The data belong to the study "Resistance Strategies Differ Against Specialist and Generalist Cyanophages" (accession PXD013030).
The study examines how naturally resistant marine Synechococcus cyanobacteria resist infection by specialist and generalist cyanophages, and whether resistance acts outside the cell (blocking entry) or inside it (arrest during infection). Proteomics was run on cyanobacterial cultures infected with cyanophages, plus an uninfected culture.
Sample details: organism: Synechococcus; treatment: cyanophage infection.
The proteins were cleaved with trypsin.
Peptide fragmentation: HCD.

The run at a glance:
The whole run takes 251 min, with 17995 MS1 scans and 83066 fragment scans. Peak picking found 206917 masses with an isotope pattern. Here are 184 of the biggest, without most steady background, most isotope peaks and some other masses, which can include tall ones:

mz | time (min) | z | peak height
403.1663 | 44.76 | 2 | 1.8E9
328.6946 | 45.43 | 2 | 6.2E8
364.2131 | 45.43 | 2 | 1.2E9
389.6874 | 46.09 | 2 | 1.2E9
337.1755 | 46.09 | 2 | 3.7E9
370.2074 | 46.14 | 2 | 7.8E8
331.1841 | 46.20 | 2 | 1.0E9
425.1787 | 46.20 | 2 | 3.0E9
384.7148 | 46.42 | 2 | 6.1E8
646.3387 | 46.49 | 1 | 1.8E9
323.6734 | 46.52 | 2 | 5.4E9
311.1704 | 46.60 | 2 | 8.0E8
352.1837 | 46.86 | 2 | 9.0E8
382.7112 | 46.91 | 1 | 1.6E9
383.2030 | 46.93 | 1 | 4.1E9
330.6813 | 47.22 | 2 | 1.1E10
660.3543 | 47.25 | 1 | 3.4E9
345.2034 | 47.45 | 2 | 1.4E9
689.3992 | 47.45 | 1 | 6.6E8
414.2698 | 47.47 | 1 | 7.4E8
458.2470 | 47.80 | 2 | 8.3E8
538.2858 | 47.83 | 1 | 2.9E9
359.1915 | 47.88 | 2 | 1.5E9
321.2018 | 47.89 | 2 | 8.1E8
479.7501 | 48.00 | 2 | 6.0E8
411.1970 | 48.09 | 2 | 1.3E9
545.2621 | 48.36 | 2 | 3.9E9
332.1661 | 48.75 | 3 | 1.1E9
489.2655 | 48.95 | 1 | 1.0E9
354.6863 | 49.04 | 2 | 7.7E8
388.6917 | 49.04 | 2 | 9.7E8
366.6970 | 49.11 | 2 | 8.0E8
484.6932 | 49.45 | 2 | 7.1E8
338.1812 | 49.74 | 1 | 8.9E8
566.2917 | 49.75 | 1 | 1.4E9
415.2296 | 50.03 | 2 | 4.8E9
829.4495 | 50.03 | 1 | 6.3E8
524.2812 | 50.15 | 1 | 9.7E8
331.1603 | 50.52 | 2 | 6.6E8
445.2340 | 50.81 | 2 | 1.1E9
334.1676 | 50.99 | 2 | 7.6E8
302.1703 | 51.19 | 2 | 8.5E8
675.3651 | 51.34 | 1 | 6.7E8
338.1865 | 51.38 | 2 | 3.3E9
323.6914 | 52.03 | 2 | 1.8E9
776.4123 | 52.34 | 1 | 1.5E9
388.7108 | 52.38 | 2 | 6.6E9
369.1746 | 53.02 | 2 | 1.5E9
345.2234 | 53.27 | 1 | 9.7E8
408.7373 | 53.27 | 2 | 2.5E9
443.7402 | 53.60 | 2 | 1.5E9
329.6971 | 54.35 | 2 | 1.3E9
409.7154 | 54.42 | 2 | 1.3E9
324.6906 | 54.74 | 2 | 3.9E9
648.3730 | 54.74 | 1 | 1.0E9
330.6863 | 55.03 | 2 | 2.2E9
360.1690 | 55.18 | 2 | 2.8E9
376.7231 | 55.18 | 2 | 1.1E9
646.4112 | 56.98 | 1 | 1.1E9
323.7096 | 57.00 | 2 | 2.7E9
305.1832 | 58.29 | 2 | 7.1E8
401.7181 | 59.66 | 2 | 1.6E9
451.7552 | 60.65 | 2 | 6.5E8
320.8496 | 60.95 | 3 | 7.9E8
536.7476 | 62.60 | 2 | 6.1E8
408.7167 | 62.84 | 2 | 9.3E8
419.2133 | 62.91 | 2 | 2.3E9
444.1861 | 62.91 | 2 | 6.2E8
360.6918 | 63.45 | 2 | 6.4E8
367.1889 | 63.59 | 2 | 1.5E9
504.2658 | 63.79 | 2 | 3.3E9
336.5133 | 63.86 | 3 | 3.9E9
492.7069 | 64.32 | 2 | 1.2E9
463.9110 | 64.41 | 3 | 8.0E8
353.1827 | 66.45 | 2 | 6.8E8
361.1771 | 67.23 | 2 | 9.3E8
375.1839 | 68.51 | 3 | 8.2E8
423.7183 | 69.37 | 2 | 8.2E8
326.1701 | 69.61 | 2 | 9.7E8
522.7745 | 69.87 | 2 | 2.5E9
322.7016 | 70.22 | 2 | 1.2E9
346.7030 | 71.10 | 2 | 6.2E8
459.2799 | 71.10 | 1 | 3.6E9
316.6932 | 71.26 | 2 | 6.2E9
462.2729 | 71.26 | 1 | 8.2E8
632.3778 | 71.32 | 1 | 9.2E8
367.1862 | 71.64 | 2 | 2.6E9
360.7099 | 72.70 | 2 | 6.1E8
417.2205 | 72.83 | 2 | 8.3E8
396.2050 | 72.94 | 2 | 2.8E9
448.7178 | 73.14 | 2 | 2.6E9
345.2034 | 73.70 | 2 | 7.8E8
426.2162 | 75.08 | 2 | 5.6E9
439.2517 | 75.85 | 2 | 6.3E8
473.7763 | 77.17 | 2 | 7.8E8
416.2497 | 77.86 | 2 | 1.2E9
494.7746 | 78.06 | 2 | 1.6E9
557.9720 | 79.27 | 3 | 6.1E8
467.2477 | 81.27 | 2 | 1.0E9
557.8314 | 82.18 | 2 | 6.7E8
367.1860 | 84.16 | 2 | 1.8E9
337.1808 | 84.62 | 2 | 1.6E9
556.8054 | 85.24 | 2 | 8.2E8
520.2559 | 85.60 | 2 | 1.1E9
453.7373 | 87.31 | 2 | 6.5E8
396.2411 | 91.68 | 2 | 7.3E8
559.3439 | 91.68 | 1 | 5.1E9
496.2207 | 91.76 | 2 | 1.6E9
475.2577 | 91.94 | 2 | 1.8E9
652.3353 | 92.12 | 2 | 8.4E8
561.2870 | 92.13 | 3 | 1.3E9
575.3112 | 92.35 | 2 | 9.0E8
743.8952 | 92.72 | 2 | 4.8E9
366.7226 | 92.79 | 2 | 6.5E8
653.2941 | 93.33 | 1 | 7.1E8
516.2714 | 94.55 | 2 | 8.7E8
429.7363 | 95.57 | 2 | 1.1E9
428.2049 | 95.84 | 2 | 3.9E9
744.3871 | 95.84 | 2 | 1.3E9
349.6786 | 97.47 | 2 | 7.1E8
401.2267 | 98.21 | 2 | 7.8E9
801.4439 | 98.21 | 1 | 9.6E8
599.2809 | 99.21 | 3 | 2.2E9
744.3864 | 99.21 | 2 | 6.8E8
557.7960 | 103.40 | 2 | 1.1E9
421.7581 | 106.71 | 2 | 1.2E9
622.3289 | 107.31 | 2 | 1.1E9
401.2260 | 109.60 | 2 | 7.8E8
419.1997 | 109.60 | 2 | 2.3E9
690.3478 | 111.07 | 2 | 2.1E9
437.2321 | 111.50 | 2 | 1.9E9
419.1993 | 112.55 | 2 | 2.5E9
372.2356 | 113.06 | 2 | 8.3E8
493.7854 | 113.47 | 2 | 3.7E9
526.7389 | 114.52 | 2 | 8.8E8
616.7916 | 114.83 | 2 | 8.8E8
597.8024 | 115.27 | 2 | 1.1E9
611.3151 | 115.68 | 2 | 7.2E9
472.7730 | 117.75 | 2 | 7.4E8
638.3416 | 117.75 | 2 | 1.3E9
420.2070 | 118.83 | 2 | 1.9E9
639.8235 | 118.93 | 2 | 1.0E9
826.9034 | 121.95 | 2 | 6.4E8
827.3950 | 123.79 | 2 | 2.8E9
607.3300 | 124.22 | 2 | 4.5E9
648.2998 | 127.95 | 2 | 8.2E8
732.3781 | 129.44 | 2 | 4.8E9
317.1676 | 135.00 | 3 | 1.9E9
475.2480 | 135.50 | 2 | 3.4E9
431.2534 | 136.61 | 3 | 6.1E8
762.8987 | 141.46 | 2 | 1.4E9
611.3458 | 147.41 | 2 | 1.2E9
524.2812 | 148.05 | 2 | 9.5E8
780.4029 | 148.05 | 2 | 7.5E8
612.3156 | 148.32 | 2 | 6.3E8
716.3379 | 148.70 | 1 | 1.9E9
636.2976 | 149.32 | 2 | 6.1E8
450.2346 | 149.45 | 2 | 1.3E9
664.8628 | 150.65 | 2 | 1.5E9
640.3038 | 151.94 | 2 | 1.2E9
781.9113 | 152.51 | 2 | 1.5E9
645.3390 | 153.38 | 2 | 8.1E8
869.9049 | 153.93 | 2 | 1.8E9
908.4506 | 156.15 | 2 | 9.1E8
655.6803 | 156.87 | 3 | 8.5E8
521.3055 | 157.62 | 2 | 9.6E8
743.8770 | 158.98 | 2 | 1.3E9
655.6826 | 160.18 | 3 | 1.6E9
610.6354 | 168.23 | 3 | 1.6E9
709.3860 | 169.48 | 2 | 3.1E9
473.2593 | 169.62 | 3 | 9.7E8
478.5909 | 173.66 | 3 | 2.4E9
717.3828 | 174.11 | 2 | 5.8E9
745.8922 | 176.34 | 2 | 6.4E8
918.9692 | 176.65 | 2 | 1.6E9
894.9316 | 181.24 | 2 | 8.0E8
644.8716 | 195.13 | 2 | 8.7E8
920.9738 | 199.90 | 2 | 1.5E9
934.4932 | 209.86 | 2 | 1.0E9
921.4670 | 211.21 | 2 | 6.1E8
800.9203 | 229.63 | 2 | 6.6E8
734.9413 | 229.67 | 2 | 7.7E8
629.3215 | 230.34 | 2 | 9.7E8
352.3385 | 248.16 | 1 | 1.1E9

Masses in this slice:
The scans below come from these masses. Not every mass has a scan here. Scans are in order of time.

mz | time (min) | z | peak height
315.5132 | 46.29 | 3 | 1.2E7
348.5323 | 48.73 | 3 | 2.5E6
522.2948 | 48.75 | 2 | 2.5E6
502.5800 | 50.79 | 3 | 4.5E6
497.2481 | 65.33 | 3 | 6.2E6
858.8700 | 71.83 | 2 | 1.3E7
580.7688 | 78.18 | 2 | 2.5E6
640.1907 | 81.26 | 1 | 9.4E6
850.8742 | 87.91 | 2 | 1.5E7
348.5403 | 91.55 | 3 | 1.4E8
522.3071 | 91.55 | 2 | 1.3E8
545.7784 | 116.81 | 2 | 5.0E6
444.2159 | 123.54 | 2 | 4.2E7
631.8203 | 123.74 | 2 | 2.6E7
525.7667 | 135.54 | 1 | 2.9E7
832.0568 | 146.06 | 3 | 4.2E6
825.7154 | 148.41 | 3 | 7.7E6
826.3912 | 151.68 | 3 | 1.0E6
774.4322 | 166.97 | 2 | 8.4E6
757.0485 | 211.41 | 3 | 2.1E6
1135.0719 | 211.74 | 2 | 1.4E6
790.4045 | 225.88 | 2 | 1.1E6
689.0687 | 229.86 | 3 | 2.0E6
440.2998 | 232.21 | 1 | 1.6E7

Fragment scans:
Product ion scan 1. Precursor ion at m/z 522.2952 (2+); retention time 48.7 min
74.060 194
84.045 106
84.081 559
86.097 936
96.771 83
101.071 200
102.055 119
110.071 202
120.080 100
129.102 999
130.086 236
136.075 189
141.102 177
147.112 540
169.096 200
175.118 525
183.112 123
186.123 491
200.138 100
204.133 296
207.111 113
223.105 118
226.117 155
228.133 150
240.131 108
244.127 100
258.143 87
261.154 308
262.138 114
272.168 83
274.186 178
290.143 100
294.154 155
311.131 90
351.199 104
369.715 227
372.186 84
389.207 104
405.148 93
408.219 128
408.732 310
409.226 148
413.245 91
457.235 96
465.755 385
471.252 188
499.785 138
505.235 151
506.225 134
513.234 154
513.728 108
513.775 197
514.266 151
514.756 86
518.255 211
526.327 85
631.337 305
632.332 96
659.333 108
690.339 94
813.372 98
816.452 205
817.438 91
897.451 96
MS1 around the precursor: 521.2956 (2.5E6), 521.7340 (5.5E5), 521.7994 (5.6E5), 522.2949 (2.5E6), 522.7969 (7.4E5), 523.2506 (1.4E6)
Annotated peaks: 84.045 imm. E-H2O, 84.081 imm. K-NH3, 86.097 imm. L/I, 101.071 imm. Q, 102.055 imm. E, 129.102 y1-H2O, 130.086 y1-NH3, 147.112 y1, 200.138 a2, 228.133 b2, 244.127 y2-NH3, 261.154 y2, 372.186 y3-NH3, 389.207 y3, 408.732 y6^2, 413.245 b3, 457.235 y7-NH3^2, 465.755 y7^2, 513.775 p-NH3^2, 518.255 y4, 526.327 b4, 631.337 y5, 816.452 y6
Match: LNK(+57.02)IEQNK [fairly high]

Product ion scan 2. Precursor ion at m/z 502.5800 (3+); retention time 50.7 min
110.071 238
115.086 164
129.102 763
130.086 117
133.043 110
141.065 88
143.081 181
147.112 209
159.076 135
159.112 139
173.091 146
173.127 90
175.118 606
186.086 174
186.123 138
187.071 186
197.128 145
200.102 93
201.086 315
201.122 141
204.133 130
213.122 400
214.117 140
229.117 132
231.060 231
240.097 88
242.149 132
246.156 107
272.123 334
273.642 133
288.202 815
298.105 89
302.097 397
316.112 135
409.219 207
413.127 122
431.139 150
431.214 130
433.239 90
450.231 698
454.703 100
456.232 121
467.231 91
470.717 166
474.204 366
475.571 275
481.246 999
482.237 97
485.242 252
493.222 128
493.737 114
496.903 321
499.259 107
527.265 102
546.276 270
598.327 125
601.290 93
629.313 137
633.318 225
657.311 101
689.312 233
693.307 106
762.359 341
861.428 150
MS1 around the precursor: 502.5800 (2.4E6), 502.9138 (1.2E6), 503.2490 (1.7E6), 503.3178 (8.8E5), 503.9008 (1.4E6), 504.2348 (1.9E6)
Annotated peaks: 110.071 imm. H, 175.118 y1, 186.123 b2, 246.156 y2, 273.642 y4^2, 409.219 y3, 454.703 y7^2, 481.246 b5-H2O, 482.237 b5-NH3, 496.903 p-NH3^3, 499.259 b5, 546.276 y4, 598.327 b6, 629.313 y5-CH4SO, 689.312 y12^2, 693.307 y5
Match: KGQANVSQM(+15.99)HYAR [high]

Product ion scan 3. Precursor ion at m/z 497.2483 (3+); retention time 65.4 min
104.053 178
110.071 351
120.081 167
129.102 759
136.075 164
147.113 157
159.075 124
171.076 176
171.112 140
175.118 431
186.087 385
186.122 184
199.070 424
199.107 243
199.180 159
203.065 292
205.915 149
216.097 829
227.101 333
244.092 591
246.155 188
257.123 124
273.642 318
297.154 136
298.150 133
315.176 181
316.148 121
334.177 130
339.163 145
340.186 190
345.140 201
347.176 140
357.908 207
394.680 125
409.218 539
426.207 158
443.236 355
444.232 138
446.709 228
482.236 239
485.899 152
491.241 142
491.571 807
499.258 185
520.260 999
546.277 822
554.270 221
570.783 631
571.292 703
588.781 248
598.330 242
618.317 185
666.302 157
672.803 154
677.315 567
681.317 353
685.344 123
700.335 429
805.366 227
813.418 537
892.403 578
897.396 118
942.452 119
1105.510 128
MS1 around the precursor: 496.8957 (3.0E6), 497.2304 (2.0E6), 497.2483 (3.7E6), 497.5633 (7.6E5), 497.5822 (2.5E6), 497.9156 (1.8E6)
Compared with scan 2, this peptide measures about 16.00 Da lighter. Shared peaks include that scan's b2, b5, b6, y1, y2, y3, y4 and y4^2. Shifted by that mass, divided by the ion's charge: scan 2's y5 to 677.315, y7^2 to 446.709, y12^2 to 681.317.
Annotated peaks: 104.053 imm. M, 110.071 imm. H, 136.075 imm. Y, 175.118 y1, 186.087 int GQ, 186.122 b2, 216.097 int SQ, 246.155 y2, 257.123 int GQA, 273.642 y4^2, 297.154 b3-NH3, 334.177 b7-H2O^2, 339.163 y5^2, 394.680 y6-NH3^2, 409.218 y3, 446.709 y7^2, 482.236 b5-NH3, 491.241 p-H2O^3, 491.571 p-NH3^3, 499.258 b5, 546.277 y4, 588.781 y10^2, 598.330 b6, 672.803 y12-NH3^2, 677.315 y5, 681.317 y12^2, 805.366 y6, 813.418 b8, 892.403 y7, 1105.510 y9
Match: KGQANVSQMHYAR [high]

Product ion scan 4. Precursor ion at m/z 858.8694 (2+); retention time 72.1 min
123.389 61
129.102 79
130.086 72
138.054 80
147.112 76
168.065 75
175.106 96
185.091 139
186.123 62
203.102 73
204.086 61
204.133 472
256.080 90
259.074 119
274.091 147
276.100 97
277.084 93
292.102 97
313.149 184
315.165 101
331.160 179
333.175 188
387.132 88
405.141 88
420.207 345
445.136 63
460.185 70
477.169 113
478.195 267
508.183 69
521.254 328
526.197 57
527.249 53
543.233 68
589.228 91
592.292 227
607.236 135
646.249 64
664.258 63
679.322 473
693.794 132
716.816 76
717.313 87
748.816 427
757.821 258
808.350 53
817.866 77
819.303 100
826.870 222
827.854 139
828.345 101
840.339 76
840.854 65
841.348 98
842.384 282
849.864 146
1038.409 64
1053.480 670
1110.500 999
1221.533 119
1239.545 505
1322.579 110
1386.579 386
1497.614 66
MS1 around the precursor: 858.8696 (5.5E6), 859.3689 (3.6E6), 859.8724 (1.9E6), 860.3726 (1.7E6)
Annotated peaks: 129.102 y1-H2O, 130.086 y1-NH3, 147.112 y1, 175.106 a2, 185.091 b2-H2O, 186.123 y2-H2O, 203.102 b2, 204.133 y2, 259.074 int M(+15.99)E-H2O, 276.100 int QM(+15.99), 277.084 int M(+15.99)E, 313.149 b3-H2O, 315.165 y3-H2O, 331.160 b3, 333.175 y3, 387.132 int QM(+15.99)E-H2O, 405.141 int QM(+15.99)E, 420.207 y4, 460.185 b4-H2O, 478.195 b4, 521.254 y5, 527.249 y10^2, 589.228 b5-H2O, 592.292 y6, 607.236 b5, 646.249 b6-H2O, 664.258 b6, 679.322 y7, 693.794 y13^2, 748.816 y14-H2O^2, 757.821 y14^2, 808.350 y15^2, 826.870 p-CH4SO^2, 842.384 y8, 849.864 p-H2O^2, 1038.409 b9, 1053.480 y10, 1110.500 y11, 1221.533 y12-H2O, 1239.545 y12, 1322.579 y13-CH4SO, 1386.579 y13, 1497.614 y14-NH3
Match: TTQM(+15.99)EGPNYSATSEGK [high]

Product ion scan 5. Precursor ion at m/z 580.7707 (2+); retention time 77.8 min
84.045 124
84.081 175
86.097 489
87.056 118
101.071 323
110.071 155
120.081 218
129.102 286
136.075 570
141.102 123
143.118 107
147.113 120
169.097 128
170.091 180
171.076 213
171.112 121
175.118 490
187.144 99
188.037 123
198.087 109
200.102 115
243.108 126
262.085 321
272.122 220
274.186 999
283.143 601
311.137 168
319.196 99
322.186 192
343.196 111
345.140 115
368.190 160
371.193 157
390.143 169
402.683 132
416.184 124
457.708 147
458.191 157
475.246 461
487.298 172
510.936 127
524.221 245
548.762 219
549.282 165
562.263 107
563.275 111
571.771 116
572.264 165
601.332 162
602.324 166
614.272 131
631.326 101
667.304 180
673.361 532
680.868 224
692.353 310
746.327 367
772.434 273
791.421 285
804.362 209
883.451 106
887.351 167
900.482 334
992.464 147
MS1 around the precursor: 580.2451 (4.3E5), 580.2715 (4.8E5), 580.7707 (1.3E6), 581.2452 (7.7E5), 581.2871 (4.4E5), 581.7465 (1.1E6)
Annotated peaks: 84.045 imm. Q-NH3, 86.097 imm. L/I, 101.071 imm. Q, 110.071 imm. H, 136.075 imm. Y, 175.118 y1, 274.186 y2, 402.683 y6^2, 457.708 y7-H2O^2, 524.221 y8^2, 571.771 p-H2O^2, 667.304 y5, 804.362 y6, 887.351 b7
Match: IDQHDYDVR [high]

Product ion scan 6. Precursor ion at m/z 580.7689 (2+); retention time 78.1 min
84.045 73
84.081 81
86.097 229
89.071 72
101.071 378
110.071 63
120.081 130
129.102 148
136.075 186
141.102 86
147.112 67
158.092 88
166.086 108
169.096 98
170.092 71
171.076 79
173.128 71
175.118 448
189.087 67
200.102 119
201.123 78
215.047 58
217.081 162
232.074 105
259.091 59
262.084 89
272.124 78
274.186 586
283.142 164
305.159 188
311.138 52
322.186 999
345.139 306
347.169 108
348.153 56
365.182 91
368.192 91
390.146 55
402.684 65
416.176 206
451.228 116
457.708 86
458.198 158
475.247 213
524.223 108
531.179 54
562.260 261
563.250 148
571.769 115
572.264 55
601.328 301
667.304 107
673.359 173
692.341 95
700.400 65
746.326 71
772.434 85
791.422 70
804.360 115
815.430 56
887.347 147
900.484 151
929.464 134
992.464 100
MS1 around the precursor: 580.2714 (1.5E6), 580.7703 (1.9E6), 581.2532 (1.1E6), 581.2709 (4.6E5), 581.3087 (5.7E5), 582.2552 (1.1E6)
The same precursor as scan 5 and at about the same time. The peaks in common include scan 5's b7, y1, y2, y5, y6, y6^2 and y8^2.
Annotated peaks: 84.045 imm. Q-NH3, 86.097 imm. L/I, 101.071 imm. Q, 110.071 imm. H, 136.075 imm. Y, 158.092 y1-NH3, 175.118 y1, 201.123 a2, 274.186 y2, 402.684 y6^2, 457.708 y7-H2O^2, 458.198 y7-NH3^2, 524.223 y8^2, 531.179 int HDYD, 667.304 y5, 804.360 y6, 887.347 b7
Match: IDQHDYDVR [high]

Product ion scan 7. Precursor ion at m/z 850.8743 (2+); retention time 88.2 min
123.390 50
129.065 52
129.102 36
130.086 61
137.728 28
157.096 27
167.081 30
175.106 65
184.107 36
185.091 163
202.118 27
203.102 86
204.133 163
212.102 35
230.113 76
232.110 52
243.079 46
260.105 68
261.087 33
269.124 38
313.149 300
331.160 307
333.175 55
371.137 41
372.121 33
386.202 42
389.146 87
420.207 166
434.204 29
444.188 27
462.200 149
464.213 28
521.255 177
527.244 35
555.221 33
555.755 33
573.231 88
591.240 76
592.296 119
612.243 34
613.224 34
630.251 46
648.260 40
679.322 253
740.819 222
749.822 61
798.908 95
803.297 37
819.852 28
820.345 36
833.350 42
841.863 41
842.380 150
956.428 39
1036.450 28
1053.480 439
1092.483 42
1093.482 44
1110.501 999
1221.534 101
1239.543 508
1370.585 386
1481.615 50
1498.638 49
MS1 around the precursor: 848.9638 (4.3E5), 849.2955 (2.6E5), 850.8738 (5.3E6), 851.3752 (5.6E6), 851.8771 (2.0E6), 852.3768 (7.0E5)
Against scan 4, this peptide measures about 15.99 Da lighter. The peaks in common include that scan's y5, y6, y7, y8, y10, y10^2, y11 and y12. Shifted by that mass, divided by the ion's charge: that scan's b4 to 462.200, b5 to 591.240, b6 to 648.260, y13 to 1370.585, y14^2 to 749.822.
Annotated peaks: 129.102 y1-H2O, 130.086 y1-NH3, 175.106 a2, 184.107 int PN-CO, 185.091 b2-H2O, 202.118 int TQ-CO, 203.102 b2, 204.133 y2, 212.102 int PN, 230.113 int TQ, 232.110 int QM-CO, 243.079 int ME-H2O, 260.105 int QM, 261.087 int ME, 269.124 int GPN, 313.149 b3-H2O, 331.160 b3, 333.175 y3, 371.137 int QME-H2O, 389.146 int QME, 420.207 y4, 434.204 a4, 444.188 b4-H2O, 462.200 b4, 521.255 y5, 527.244 y10^2, 555.755 y11^2, 573.231 b5-H2O, 591.240 b5, 592.296 y6, 630.251 b6-H2O, 648.260 b6, 679.322 y7, 740.819 y14-H2O^2, 749.822 y14^2, 841.863 p-H2O^2, 842.380 y8, 956.428 y9, 1036.450 y10-NH3, 1053.480 y10, 1092.483 y11-H2O, 1093.482 y11-NH3, 1110.501 y11, 1221.534 y12-H2O, 1239.543 y12, 1370.585 y13, 1481.615 y14-NH3, 1498.638 y14
Match: TTQMEGPNYSATSEGK [high]

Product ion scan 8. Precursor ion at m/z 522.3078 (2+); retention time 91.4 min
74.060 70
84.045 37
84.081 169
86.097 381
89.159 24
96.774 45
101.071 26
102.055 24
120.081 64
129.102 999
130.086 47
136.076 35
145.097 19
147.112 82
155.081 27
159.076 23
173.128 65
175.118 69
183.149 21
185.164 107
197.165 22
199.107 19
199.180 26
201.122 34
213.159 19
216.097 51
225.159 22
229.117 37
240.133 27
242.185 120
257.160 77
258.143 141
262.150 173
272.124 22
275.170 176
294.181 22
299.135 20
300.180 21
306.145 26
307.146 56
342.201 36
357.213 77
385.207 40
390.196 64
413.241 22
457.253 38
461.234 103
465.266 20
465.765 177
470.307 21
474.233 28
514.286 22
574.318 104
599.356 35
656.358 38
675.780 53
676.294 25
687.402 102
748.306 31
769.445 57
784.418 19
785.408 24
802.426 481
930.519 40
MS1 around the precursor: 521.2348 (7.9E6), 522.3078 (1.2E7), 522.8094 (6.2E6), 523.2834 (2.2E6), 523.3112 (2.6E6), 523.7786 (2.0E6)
Annotated peaks: 84.045 imm. Q-NH3, 84.081 imm. K-NH3, 86.097 imm. L/I, 101.071 imm. Q, 129.102 y1-H2O, 130.086 y1-NH3, 147.112 y1, 201.122 int DL-CO, 225.159 b2-NH3, 229.117 int DL, 242.185 b2, 257.160 y2-H2O, 258.143 y2-NH3, 275.170 y2, 342.201 int DLL, 357.213 b3, 390.196 y3, 457.253 y8-NH3^2, 461.234 y4, 465.765 y8^2, 574.318 y5, 687.402 y6, 769.445 b7, 784.418 y7-H2O, 785.408 y7-NH3, 802.426 y7, 930.519 y8
Match: LKDLLAN(+0.98)QK [high]

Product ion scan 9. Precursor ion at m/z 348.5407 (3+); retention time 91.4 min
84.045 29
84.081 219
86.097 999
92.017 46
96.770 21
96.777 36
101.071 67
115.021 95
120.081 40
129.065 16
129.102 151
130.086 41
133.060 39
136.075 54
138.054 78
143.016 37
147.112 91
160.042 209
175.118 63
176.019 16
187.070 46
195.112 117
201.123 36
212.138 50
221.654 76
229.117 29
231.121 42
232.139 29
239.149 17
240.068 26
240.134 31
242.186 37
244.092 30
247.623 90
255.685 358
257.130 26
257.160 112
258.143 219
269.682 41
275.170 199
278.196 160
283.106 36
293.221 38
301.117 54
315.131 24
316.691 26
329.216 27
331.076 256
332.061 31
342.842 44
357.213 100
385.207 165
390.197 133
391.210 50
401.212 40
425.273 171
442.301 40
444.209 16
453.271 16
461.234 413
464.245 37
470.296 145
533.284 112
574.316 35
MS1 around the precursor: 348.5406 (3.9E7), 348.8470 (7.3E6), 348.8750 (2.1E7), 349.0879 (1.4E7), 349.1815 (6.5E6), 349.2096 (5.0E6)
Same neutral mass as scan 8, at another charge and at about the same time. Recurring here: that scan's b2, b3, y1, y2, y3, y4 and y5.
Annotated peaks: 84.045 imm. Q-NH3, 84.081 imm. K-NH3, 86.097 imm. L/I, 101.071 imm. Q, 129.102 y1-H2O, 130.086 y1-NH3, 147.112 y1, 187.070 int AN(+0.98), 201.123 int DL-CO, 229.117 int DL, 231.121 y4^2, 242.186 b2, 244.092 int N(+0.98)Q, 257.160 y2-H2O, 258.143 y2-NH3, 275.170 y2, 315.131 int AN(+0.98)Q, 329.216 a3, 357.213 b3, 390.197 y3, 442.301 a4, 444.209 y4-NH3, 453.271 b4-NH3, 461.234 y4, 470.296 b4, 574.316 y5
Match: LKDLLAN(+0.98)QK [high]

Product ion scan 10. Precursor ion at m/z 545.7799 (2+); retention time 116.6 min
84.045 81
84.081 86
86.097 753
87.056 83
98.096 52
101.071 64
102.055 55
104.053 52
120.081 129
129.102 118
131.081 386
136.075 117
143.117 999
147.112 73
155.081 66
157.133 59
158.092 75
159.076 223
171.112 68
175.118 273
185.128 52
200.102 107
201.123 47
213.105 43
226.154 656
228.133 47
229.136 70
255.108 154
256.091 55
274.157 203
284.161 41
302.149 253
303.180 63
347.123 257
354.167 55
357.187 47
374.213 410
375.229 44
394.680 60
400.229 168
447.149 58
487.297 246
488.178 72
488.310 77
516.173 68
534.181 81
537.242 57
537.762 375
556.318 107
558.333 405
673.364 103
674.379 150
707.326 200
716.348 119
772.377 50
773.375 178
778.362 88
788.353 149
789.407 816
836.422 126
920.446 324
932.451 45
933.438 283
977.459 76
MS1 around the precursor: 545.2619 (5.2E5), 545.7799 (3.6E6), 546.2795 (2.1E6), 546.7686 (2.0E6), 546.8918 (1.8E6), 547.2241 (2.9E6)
Annotated peaks: 84.045 imm. Q-NH3, 86.097 imm. L/I, 101.071 imm. Q, 120.081 imm. F, 143.117 a2, 158.092 y1-NH3, 171.112 b2, 175.118 y1, 228.133 b3, 303.180 y2, 357.187 b4-H2O, 400.229 y3, 556.318 y5, 716.348 y6, 920.446 y8, 977.459 y9
Match: IGGFC(+57.02)GVPQR [fairly high]

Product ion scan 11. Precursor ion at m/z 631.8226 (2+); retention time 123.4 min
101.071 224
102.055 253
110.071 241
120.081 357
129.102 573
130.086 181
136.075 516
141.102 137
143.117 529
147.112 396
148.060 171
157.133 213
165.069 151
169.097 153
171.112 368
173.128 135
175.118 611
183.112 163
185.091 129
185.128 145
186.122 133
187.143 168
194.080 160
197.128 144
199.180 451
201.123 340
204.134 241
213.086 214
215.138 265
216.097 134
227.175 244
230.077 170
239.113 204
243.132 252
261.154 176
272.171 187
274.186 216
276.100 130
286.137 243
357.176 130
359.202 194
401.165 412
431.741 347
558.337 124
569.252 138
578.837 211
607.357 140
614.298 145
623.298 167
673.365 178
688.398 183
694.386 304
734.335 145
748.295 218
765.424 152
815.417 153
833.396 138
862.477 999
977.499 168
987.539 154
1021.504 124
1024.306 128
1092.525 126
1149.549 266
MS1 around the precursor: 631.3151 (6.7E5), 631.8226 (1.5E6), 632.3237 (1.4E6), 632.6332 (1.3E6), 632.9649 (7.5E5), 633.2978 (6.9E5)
Annotated peaks: 136.075 imm. Y, 143.117 a2, 171.112 b2, 175.118 y1, 274.186 y2, 286.137 b3, 401.165 b4, 431.741 y8^2, 569.252 b6, 607.357 y5, 694.386 y6, 765.424 y7, 862.477 y8, 977.499 y9, 1092.525 y10, 1149.549 y11
Match: IGDDPASAVYVR [high]

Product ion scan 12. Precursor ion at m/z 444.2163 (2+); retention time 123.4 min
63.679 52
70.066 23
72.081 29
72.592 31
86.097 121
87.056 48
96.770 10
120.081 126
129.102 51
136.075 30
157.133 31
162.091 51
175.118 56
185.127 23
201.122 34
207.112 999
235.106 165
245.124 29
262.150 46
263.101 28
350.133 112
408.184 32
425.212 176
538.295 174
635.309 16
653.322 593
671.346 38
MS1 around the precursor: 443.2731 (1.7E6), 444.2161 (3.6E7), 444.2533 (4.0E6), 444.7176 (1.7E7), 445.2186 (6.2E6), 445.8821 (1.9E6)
Annotated peaks: no ion series assigned
Match: unassigned

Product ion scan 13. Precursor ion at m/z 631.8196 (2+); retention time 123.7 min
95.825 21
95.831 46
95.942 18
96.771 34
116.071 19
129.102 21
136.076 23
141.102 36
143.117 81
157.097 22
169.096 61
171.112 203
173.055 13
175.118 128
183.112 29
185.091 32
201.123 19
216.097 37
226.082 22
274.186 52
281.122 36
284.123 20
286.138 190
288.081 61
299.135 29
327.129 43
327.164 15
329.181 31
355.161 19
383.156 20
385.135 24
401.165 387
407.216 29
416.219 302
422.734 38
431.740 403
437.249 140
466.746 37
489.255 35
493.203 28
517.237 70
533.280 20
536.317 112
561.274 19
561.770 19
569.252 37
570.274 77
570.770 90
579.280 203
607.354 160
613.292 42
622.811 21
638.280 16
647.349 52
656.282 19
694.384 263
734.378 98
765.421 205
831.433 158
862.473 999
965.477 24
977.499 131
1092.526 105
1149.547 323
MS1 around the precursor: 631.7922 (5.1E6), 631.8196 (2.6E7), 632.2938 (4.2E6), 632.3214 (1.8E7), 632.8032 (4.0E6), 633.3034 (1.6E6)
Same precursor as scan 11 and at about the same time. Recurring here: scan 11's y5, y6, y7, y8, y8^2, y9, y10 and y11.
Annotated peaks: 136.076 imm. Y, 141.102 int PA-CO, 143.117 a2, 169.096 int PA, 171.112 b2, 173.055 int GD, 175.118 y1, 274.186 y2, 284.123 int DPA, 286.138 b3, 288.081 int GDD, 327.164 int PASA, 329.181 int ASAV, 383.156 b4-H2O, 385.135 int GDDP, 401.165 b4, 422.734 y8-H2O^2, 431.740 y8^2, 437.249 y3, 489.255 y9^2, 536.317 y4, 569.252 b6, 607.354 y5, 622.811 p-H2O^2, 638.280 b7-H2O, 656.282 b7, 694.384 y6, 765.421 y7, 862.473 y8, 977.499 y9, 1092.526 y10, 1149.547 y11
Match: IGDDPASAVYVR [high]

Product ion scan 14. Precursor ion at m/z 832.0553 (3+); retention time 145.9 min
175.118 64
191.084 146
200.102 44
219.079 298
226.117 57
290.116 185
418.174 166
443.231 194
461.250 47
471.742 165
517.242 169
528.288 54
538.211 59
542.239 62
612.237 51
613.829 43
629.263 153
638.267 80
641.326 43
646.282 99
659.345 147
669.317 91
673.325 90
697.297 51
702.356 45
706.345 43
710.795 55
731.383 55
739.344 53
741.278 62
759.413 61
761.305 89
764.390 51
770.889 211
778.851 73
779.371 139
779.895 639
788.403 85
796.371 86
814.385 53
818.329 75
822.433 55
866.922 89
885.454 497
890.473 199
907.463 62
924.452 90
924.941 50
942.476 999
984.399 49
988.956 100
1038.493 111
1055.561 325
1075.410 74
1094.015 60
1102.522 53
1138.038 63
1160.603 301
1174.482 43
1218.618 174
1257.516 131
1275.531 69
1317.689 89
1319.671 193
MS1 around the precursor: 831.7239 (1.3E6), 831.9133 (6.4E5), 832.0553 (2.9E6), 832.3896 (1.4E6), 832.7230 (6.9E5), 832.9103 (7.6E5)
Annotated peaks: 191.084 a2, 200.102 int AQ, 219.079 b2, 226.117 b3-CH4SO, 290.116 b3, 418.174 b4, 443.231 y9^2, 471.742 y10^2, 517.242 b5, 528.288 y11^2, 629.263 b6-NH3, 646.282 b6, 731.383 y7, 761.305 b7, 788.403 y8, 818.329 b8, 866.922 y17^2, 885.454 y9, 942.476 y10, 988.956 y19^2, 1038.493 y20^2, 1055.561 y11, 1075.410 b10, 1094.015 y21-NH3^2, 1102.522 y21^2, 1138.038 y22^2, 1174.482 b11, 1218.618 y12, 1257.516 b12-H2O, 1275.531 b12, 1319.671 y13
Match: M(+15.99)AAQVEDGPC(+57.02)VTYIGPGGSGHFVK with an M+1 precursor [high]

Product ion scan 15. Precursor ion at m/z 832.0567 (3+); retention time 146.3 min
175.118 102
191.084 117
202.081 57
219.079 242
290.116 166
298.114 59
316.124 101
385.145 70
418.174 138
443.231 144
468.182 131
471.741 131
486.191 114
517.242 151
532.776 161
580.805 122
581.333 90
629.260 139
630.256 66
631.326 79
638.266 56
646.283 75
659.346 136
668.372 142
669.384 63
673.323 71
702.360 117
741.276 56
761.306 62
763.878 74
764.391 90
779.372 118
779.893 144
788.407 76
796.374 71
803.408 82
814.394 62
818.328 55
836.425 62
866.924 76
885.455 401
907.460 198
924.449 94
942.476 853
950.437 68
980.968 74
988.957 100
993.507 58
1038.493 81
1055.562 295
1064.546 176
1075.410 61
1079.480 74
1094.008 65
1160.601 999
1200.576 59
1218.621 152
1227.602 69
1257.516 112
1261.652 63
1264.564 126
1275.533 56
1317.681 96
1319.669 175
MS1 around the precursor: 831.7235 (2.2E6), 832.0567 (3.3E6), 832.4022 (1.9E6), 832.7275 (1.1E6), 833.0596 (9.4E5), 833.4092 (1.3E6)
Annotated peaks: 191.084 a2, 202.081 int GGS, 219.079 b2, 290.116 b3, 418.174 b4, 443.231 y9^2, 471.741 y10^2, 517.242 b5, 629.260 b6-NH3, 646.283 b6, 761.306 b7, 788.407 y8, 818.328 b8, 866.924 y17^2, 885.455 y9, 942.476 y10, 988.957 y19^2, 1038.493 y20^2, 1055.562 y11, 1075.410 b10, 1094.008 y21-NH3^2, 1218.621 y12, 1257.516 b12-H2O, 1275.533 b12, 1319.669 y13
Match: M(+15.99)AAQVEDGPC(+57.02)VTYIGPGGSGHFVK with an M+1 precursor [high]

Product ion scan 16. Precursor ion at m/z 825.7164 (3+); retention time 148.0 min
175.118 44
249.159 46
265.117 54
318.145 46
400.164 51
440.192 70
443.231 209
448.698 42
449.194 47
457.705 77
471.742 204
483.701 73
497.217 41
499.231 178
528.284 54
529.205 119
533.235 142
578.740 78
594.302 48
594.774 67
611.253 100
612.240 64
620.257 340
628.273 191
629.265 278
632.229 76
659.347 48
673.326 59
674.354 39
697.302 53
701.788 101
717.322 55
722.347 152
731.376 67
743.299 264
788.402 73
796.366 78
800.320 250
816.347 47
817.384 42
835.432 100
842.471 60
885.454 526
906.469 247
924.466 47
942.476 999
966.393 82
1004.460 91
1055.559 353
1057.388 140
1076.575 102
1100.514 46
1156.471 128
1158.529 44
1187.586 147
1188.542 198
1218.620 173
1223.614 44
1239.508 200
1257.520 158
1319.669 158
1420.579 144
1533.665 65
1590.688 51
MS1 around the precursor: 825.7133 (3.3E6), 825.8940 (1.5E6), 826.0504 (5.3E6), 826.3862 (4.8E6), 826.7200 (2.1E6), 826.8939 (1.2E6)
Annotated peaks: 265.117 int TY, 400.164 b4-H2O, 443.231 y9^2, 471.742 y10^2, 499.231 b5-H2O, 528.284 y11^2, 611.253 b6-NH3, 628.273 b6, 674.354 y6, 731.376 y7, 743.299 b7, 788.402 y8, 800.320 b8, 885.454 y9, 924.466 y10-H2O, 942.476 y10, 1055.559 y11, 1156.471 b11, 1218.620 y12, 1239.508 b12-H2O, 1257.520 b12, 1319.669 y13, 1420.579 b13, 1533.665 b14, 1590.688 b15
Match: M(+15.99)AAQVE(-18.01)DGPC(+57.02)VTYIGPGGSGHFVK [low]; alternatively M(+15.99)AAQVED(-18.01)GPC(+57.02)VTYIGPGGSGHFVK [very low]
Positional isomers that this scan does not fully resolve.

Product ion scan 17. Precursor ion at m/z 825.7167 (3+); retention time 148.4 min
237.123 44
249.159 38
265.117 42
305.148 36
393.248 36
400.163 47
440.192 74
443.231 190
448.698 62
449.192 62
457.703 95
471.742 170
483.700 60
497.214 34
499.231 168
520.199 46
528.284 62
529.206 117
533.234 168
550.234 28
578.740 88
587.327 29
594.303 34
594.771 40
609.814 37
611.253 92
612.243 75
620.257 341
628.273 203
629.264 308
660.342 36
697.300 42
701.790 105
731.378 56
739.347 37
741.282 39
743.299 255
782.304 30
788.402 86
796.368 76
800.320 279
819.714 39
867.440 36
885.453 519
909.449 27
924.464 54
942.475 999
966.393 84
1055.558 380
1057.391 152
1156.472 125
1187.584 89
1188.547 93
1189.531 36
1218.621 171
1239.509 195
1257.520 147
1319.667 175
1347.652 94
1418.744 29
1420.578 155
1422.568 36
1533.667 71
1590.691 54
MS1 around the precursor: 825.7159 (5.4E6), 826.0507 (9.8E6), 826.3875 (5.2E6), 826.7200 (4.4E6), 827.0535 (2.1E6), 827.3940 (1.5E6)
Annotated peaks: 237.123 int TY-CO, 265.117 int TY, 393.248 y3, 400.163 b4-H2O, 443.231 y9^2, 471.742 y10^2, 499.231 b5-H2O, 528.284 y11^2, 587.327 y5, 609.814 y12^2, 611.253 b6-NH3, 628.273 b6, 660.342 y13^2, 731.378 y7, 743.299 b7, 782.304 b8-H2O, 788.402 y8, 800.320 b8, 819.714 p-H2O^3, 867.440 y9-H2O, 885.453 y9, 924.464 y10-H2O, 942.475 y10, 1055.558 y11, 1156.472 b11, 1218.621 y12, 1239.509 b12-H2O, 1257.520 b12, 1319.667 y13, 1418.744 y14, 1420.578 b13, 1533.667 b14, 1590.691 b15
Match: M(+15.99)AAQVE(-18.01)DGPC(+57.02)VTYIGPGGSGHFVK [low]; alternatively M(+15.99)AAQVED(-18.01)GPC(+57.02)VTYIGPGGSGHFVK [very low]
Positional isomers that this scan does not fully resolve.

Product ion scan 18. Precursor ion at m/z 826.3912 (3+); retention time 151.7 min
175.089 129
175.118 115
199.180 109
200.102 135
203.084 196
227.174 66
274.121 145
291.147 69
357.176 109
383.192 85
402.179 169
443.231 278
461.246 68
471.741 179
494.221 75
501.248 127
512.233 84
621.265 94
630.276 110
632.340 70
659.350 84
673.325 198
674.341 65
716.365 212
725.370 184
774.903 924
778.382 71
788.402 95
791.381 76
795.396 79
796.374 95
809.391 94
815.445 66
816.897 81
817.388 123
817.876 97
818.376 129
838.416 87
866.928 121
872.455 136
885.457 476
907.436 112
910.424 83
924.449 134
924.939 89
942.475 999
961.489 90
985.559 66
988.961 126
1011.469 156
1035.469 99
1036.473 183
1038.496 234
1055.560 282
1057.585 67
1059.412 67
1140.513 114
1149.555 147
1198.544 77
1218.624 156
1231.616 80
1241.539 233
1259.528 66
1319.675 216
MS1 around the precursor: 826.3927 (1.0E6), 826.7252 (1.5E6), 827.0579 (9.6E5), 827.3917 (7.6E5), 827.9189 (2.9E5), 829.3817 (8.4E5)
Annotated peaks: 175.089 a2, 200.102 int AQ, 203.084 b2, 274.121 b3, 357.176 int QVE, 402.179 b4, 443.231 y9^2, 471.741 y10^2, 501.248 b5, 621.265 int PC(+57.02)VTY, 788.402 y8, 838.416 y16^2, 866.928 y17^2, 885.457 y9, 924.449 y18^2, 942.475 y10, 988.961 y19^2, 1038.496 y20^2, 1055.560 y11, 1059.412 b10, 1218.624 y12, 1241.539 b12-H2O, 1259.528 b12, 1319.675 y13
Match: MAAQVEDGPC(+57.02)VTYIGPGGSGHFVK [high]

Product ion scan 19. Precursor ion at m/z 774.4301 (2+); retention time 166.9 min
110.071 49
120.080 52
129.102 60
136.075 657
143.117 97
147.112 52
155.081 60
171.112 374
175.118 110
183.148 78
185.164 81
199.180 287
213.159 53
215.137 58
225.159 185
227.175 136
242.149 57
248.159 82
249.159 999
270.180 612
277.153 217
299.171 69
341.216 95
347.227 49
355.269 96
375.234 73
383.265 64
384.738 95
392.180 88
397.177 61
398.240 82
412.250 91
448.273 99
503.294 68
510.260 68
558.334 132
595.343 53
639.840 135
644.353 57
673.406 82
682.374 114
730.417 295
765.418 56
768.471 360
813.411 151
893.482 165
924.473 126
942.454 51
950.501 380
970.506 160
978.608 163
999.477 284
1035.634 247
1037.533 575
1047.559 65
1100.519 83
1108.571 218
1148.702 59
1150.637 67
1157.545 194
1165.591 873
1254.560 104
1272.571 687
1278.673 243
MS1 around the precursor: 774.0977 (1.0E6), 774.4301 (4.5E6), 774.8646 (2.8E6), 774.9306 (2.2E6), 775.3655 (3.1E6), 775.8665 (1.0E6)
Annotated peaks: 136.075 imm. Y, 143.117 a2, 171.112 b2, 175.118 y1, 185.164 int VI-CO, 213.159 int VI, 242.149 int IQ, 270.180 b3, 299.171 int GIQ, 341.216 int AVIG, 355.269 a4, 375.234 y3, 383.265 b4, 503.294 y4, 510.260 y10-H2O^2, 639.840 y13^2, 730.417 y7, 765.418 p-H2O^2, 893.482 y8, 950.501 y9, 1037.533 y10, 1108.571 y11, 1165.591 y12, 1278.673 y13
Match: VAVIGASGYGGIQSIR [high]

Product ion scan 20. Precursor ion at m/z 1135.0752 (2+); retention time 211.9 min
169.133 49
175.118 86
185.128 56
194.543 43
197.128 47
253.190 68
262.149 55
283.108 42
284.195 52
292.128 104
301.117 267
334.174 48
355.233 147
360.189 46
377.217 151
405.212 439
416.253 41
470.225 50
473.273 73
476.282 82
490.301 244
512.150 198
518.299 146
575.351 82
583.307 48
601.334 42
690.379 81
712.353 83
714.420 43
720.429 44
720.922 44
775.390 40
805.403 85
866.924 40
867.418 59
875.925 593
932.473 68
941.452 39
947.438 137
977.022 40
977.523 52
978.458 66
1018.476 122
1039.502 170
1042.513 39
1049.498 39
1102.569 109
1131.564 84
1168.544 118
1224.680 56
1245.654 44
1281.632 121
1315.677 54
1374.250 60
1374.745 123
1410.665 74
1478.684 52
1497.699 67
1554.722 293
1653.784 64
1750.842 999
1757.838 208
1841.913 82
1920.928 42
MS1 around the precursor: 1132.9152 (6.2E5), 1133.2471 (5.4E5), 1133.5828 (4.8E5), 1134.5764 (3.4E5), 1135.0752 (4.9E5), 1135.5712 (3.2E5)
Annotated peaks: 169.133 int PV-CO, 175.118 y1, 185.128 b2, 197.128 int PV, 262.149 y2, 292.128 int AYG, 334.174 int YGL, 377.217 a4, 405.212 b4, 470.225 int PVGSE, 476.282 y4, 490.301 a5, 518.299 b5, 575.351 y5, 583.307 int PVGSEL, 690.379 y6, 714.420 b7, 805.403 y7, 866.924 y16-H2O^2, 867.418 y16-NH3^2, 875.925 y16^2, 932.473 y17^2, 1039.502 y9, 1042.513 y19^2, 1168.544 y10, 1281.632 y11, 1410.665 y12, 1497.699 y13, 1554.722 y14, 1653.784 y15, 1750.842 y16, 1920.928 y18
Match: IAYGLPVGSELEYADDVTLSR with an M+1 precursor [high]

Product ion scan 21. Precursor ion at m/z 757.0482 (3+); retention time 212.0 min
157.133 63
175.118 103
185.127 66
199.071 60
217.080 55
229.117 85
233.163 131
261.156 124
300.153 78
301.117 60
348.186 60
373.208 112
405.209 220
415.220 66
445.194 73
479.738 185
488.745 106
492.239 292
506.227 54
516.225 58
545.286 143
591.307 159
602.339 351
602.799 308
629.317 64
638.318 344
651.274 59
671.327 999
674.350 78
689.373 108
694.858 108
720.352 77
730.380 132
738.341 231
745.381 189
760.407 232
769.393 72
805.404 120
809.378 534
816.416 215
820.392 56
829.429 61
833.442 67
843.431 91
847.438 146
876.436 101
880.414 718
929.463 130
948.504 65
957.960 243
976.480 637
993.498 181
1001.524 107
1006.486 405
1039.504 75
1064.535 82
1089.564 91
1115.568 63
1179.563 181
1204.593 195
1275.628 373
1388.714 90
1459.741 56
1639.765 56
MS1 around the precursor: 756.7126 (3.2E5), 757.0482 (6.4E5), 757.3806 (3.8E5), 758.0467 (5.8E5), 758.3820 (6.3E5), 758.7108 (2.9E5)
Annotated peaks: 157.133 a2, 175.118 y1, 185.127 b2, 348.186 b3, 405.209 b4, 805.404 y7, 876.436 y8, 1039.504 y9
Match: IAYGLPVGSELEYADDVTLSR with an M+1 precursor [medium]

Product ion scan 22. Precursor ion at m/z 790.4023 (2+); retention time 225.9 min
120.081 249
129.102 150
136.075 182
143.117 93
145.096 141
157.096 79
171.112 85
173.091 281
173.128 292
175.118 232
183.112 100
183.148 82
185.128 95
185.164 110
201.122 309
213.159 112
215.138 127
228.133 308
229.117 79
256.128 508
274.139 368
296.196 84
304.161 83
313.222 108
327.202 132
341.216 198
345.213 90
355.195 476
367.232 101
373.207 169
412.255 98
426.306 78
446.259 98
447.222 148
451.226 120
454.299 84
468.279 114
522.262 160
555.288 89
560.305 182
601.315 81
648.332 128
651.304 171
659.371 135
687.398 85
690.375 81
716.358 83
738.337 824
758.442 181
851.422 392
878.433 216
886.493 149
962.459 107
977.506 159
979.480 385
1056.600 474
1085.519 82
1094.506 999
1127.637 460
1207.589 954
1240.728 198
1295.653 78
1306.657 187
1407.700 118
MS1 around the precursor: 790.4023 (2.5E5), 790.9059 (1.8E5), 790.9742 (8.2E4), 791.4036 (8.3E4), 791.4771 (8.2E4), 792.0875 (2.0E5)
Annotated peaks: 120.081 imm. F, 145.096 a2, 173.091 b2, 173.128 int TV-CO, 175.118 y1, 183.112 int TV-H2O, 185.164 int VL-CO, 201.122 int TV, 213.159 int VL, 229.117 int LD, 256.128 b3-H2O, 274.139 b3, 304.161 y2, 345.213 a4, 355.195 b4-H2O, 373.207 b4, 451.226 y3, 468.279 b5-H2O, 522.262 y4, 601.315 b6, 651.304 y5, 738.337 y6, 851.422 y7, 962.459 y8-NH3, 979.480 y8, 1094.506 y9, 1207.589 y10, 1306.657 y11, 1407.700 y12
Match: TATVLDQISEAFER [high]

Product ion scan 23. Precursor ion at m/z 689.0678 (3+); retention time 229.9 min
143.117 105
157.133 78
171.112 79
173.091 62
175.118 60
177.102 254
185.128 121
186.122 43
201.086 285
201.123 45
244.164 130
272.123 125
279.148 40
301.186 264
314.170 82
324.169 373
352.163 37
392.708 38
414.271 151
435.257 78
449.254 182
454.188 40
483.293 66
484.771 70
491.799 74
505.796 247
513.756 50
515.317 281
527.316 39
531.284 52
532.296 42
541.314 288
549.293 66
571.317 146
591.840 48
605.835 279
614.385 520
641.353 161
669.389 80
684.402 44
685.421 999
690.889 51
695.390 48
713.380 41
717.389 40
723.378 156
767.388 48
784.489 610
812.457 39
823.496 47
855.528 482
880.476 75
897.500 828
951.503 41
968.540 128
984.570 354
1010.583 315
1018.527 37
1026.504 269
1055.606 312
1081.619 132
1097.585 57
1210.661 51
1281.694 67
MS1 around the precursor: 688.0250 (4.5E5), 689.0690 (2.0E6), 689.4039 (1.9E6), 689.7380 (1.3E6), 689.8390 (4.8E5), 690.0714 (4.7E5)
Annotated peaks: no ion series assigned
Match: no confident match

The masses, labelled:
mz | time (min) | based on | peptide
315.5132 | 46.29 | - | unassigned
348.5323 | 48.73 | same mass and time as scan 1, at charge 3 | LNK(+57.02)IEQNK
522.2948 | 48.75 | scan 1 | LNK(+57.02)IEQNK
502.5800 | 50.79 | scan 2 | KGQANVSQM(+15.99)HYAR
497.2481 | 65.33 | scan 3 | KGQANVSQMHYAR
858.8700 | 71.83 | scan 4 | TTQM(+15.99)EGPNYSATSEGK
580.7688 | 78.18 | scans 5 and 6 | IDQHDYDVR
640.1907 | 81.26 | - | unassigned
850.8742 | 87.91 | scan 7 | TTQMEGPNYSATSEGK
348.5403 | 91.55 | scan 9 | LKDLLAN(+0.98)QK
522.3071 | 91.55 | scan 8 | LKDLLAN(+0.98)QK
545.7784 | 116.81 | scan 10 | IGGFC(+57.02)GVPQR
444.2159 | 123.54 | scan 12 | unassigned
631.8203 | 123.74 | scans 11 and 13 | IGDDPASAVYVR
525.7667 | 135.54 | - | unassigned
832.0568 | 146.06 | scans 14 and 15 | M(+15.99)AAQVEDGPC(+57.02)VTYIGPGGSGHFVK with an M+1 precursor
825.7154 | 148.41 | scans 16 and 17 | M(+15.99)AAQVE(-18.01)DGPC(+57.02)VTYIGPGGSGHFVK (only a guess)
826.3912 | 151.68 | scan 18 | MAAQVEDGPC(+57.02)VTYIGPGGSGHFVK
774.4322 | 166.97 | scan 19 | VAVIGASGYGGIQSIR
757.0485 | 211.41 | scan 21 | IAYGLPVGSELEYADDVTLSR with an M+1 precursor (uncertain)
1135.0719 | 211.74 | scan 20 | IAYGLPVGSELEYADDVTLSR with an M+1 precursor
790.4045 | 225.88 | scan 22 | TATVLDQISEAFER
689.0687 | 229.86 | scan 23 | unassigned
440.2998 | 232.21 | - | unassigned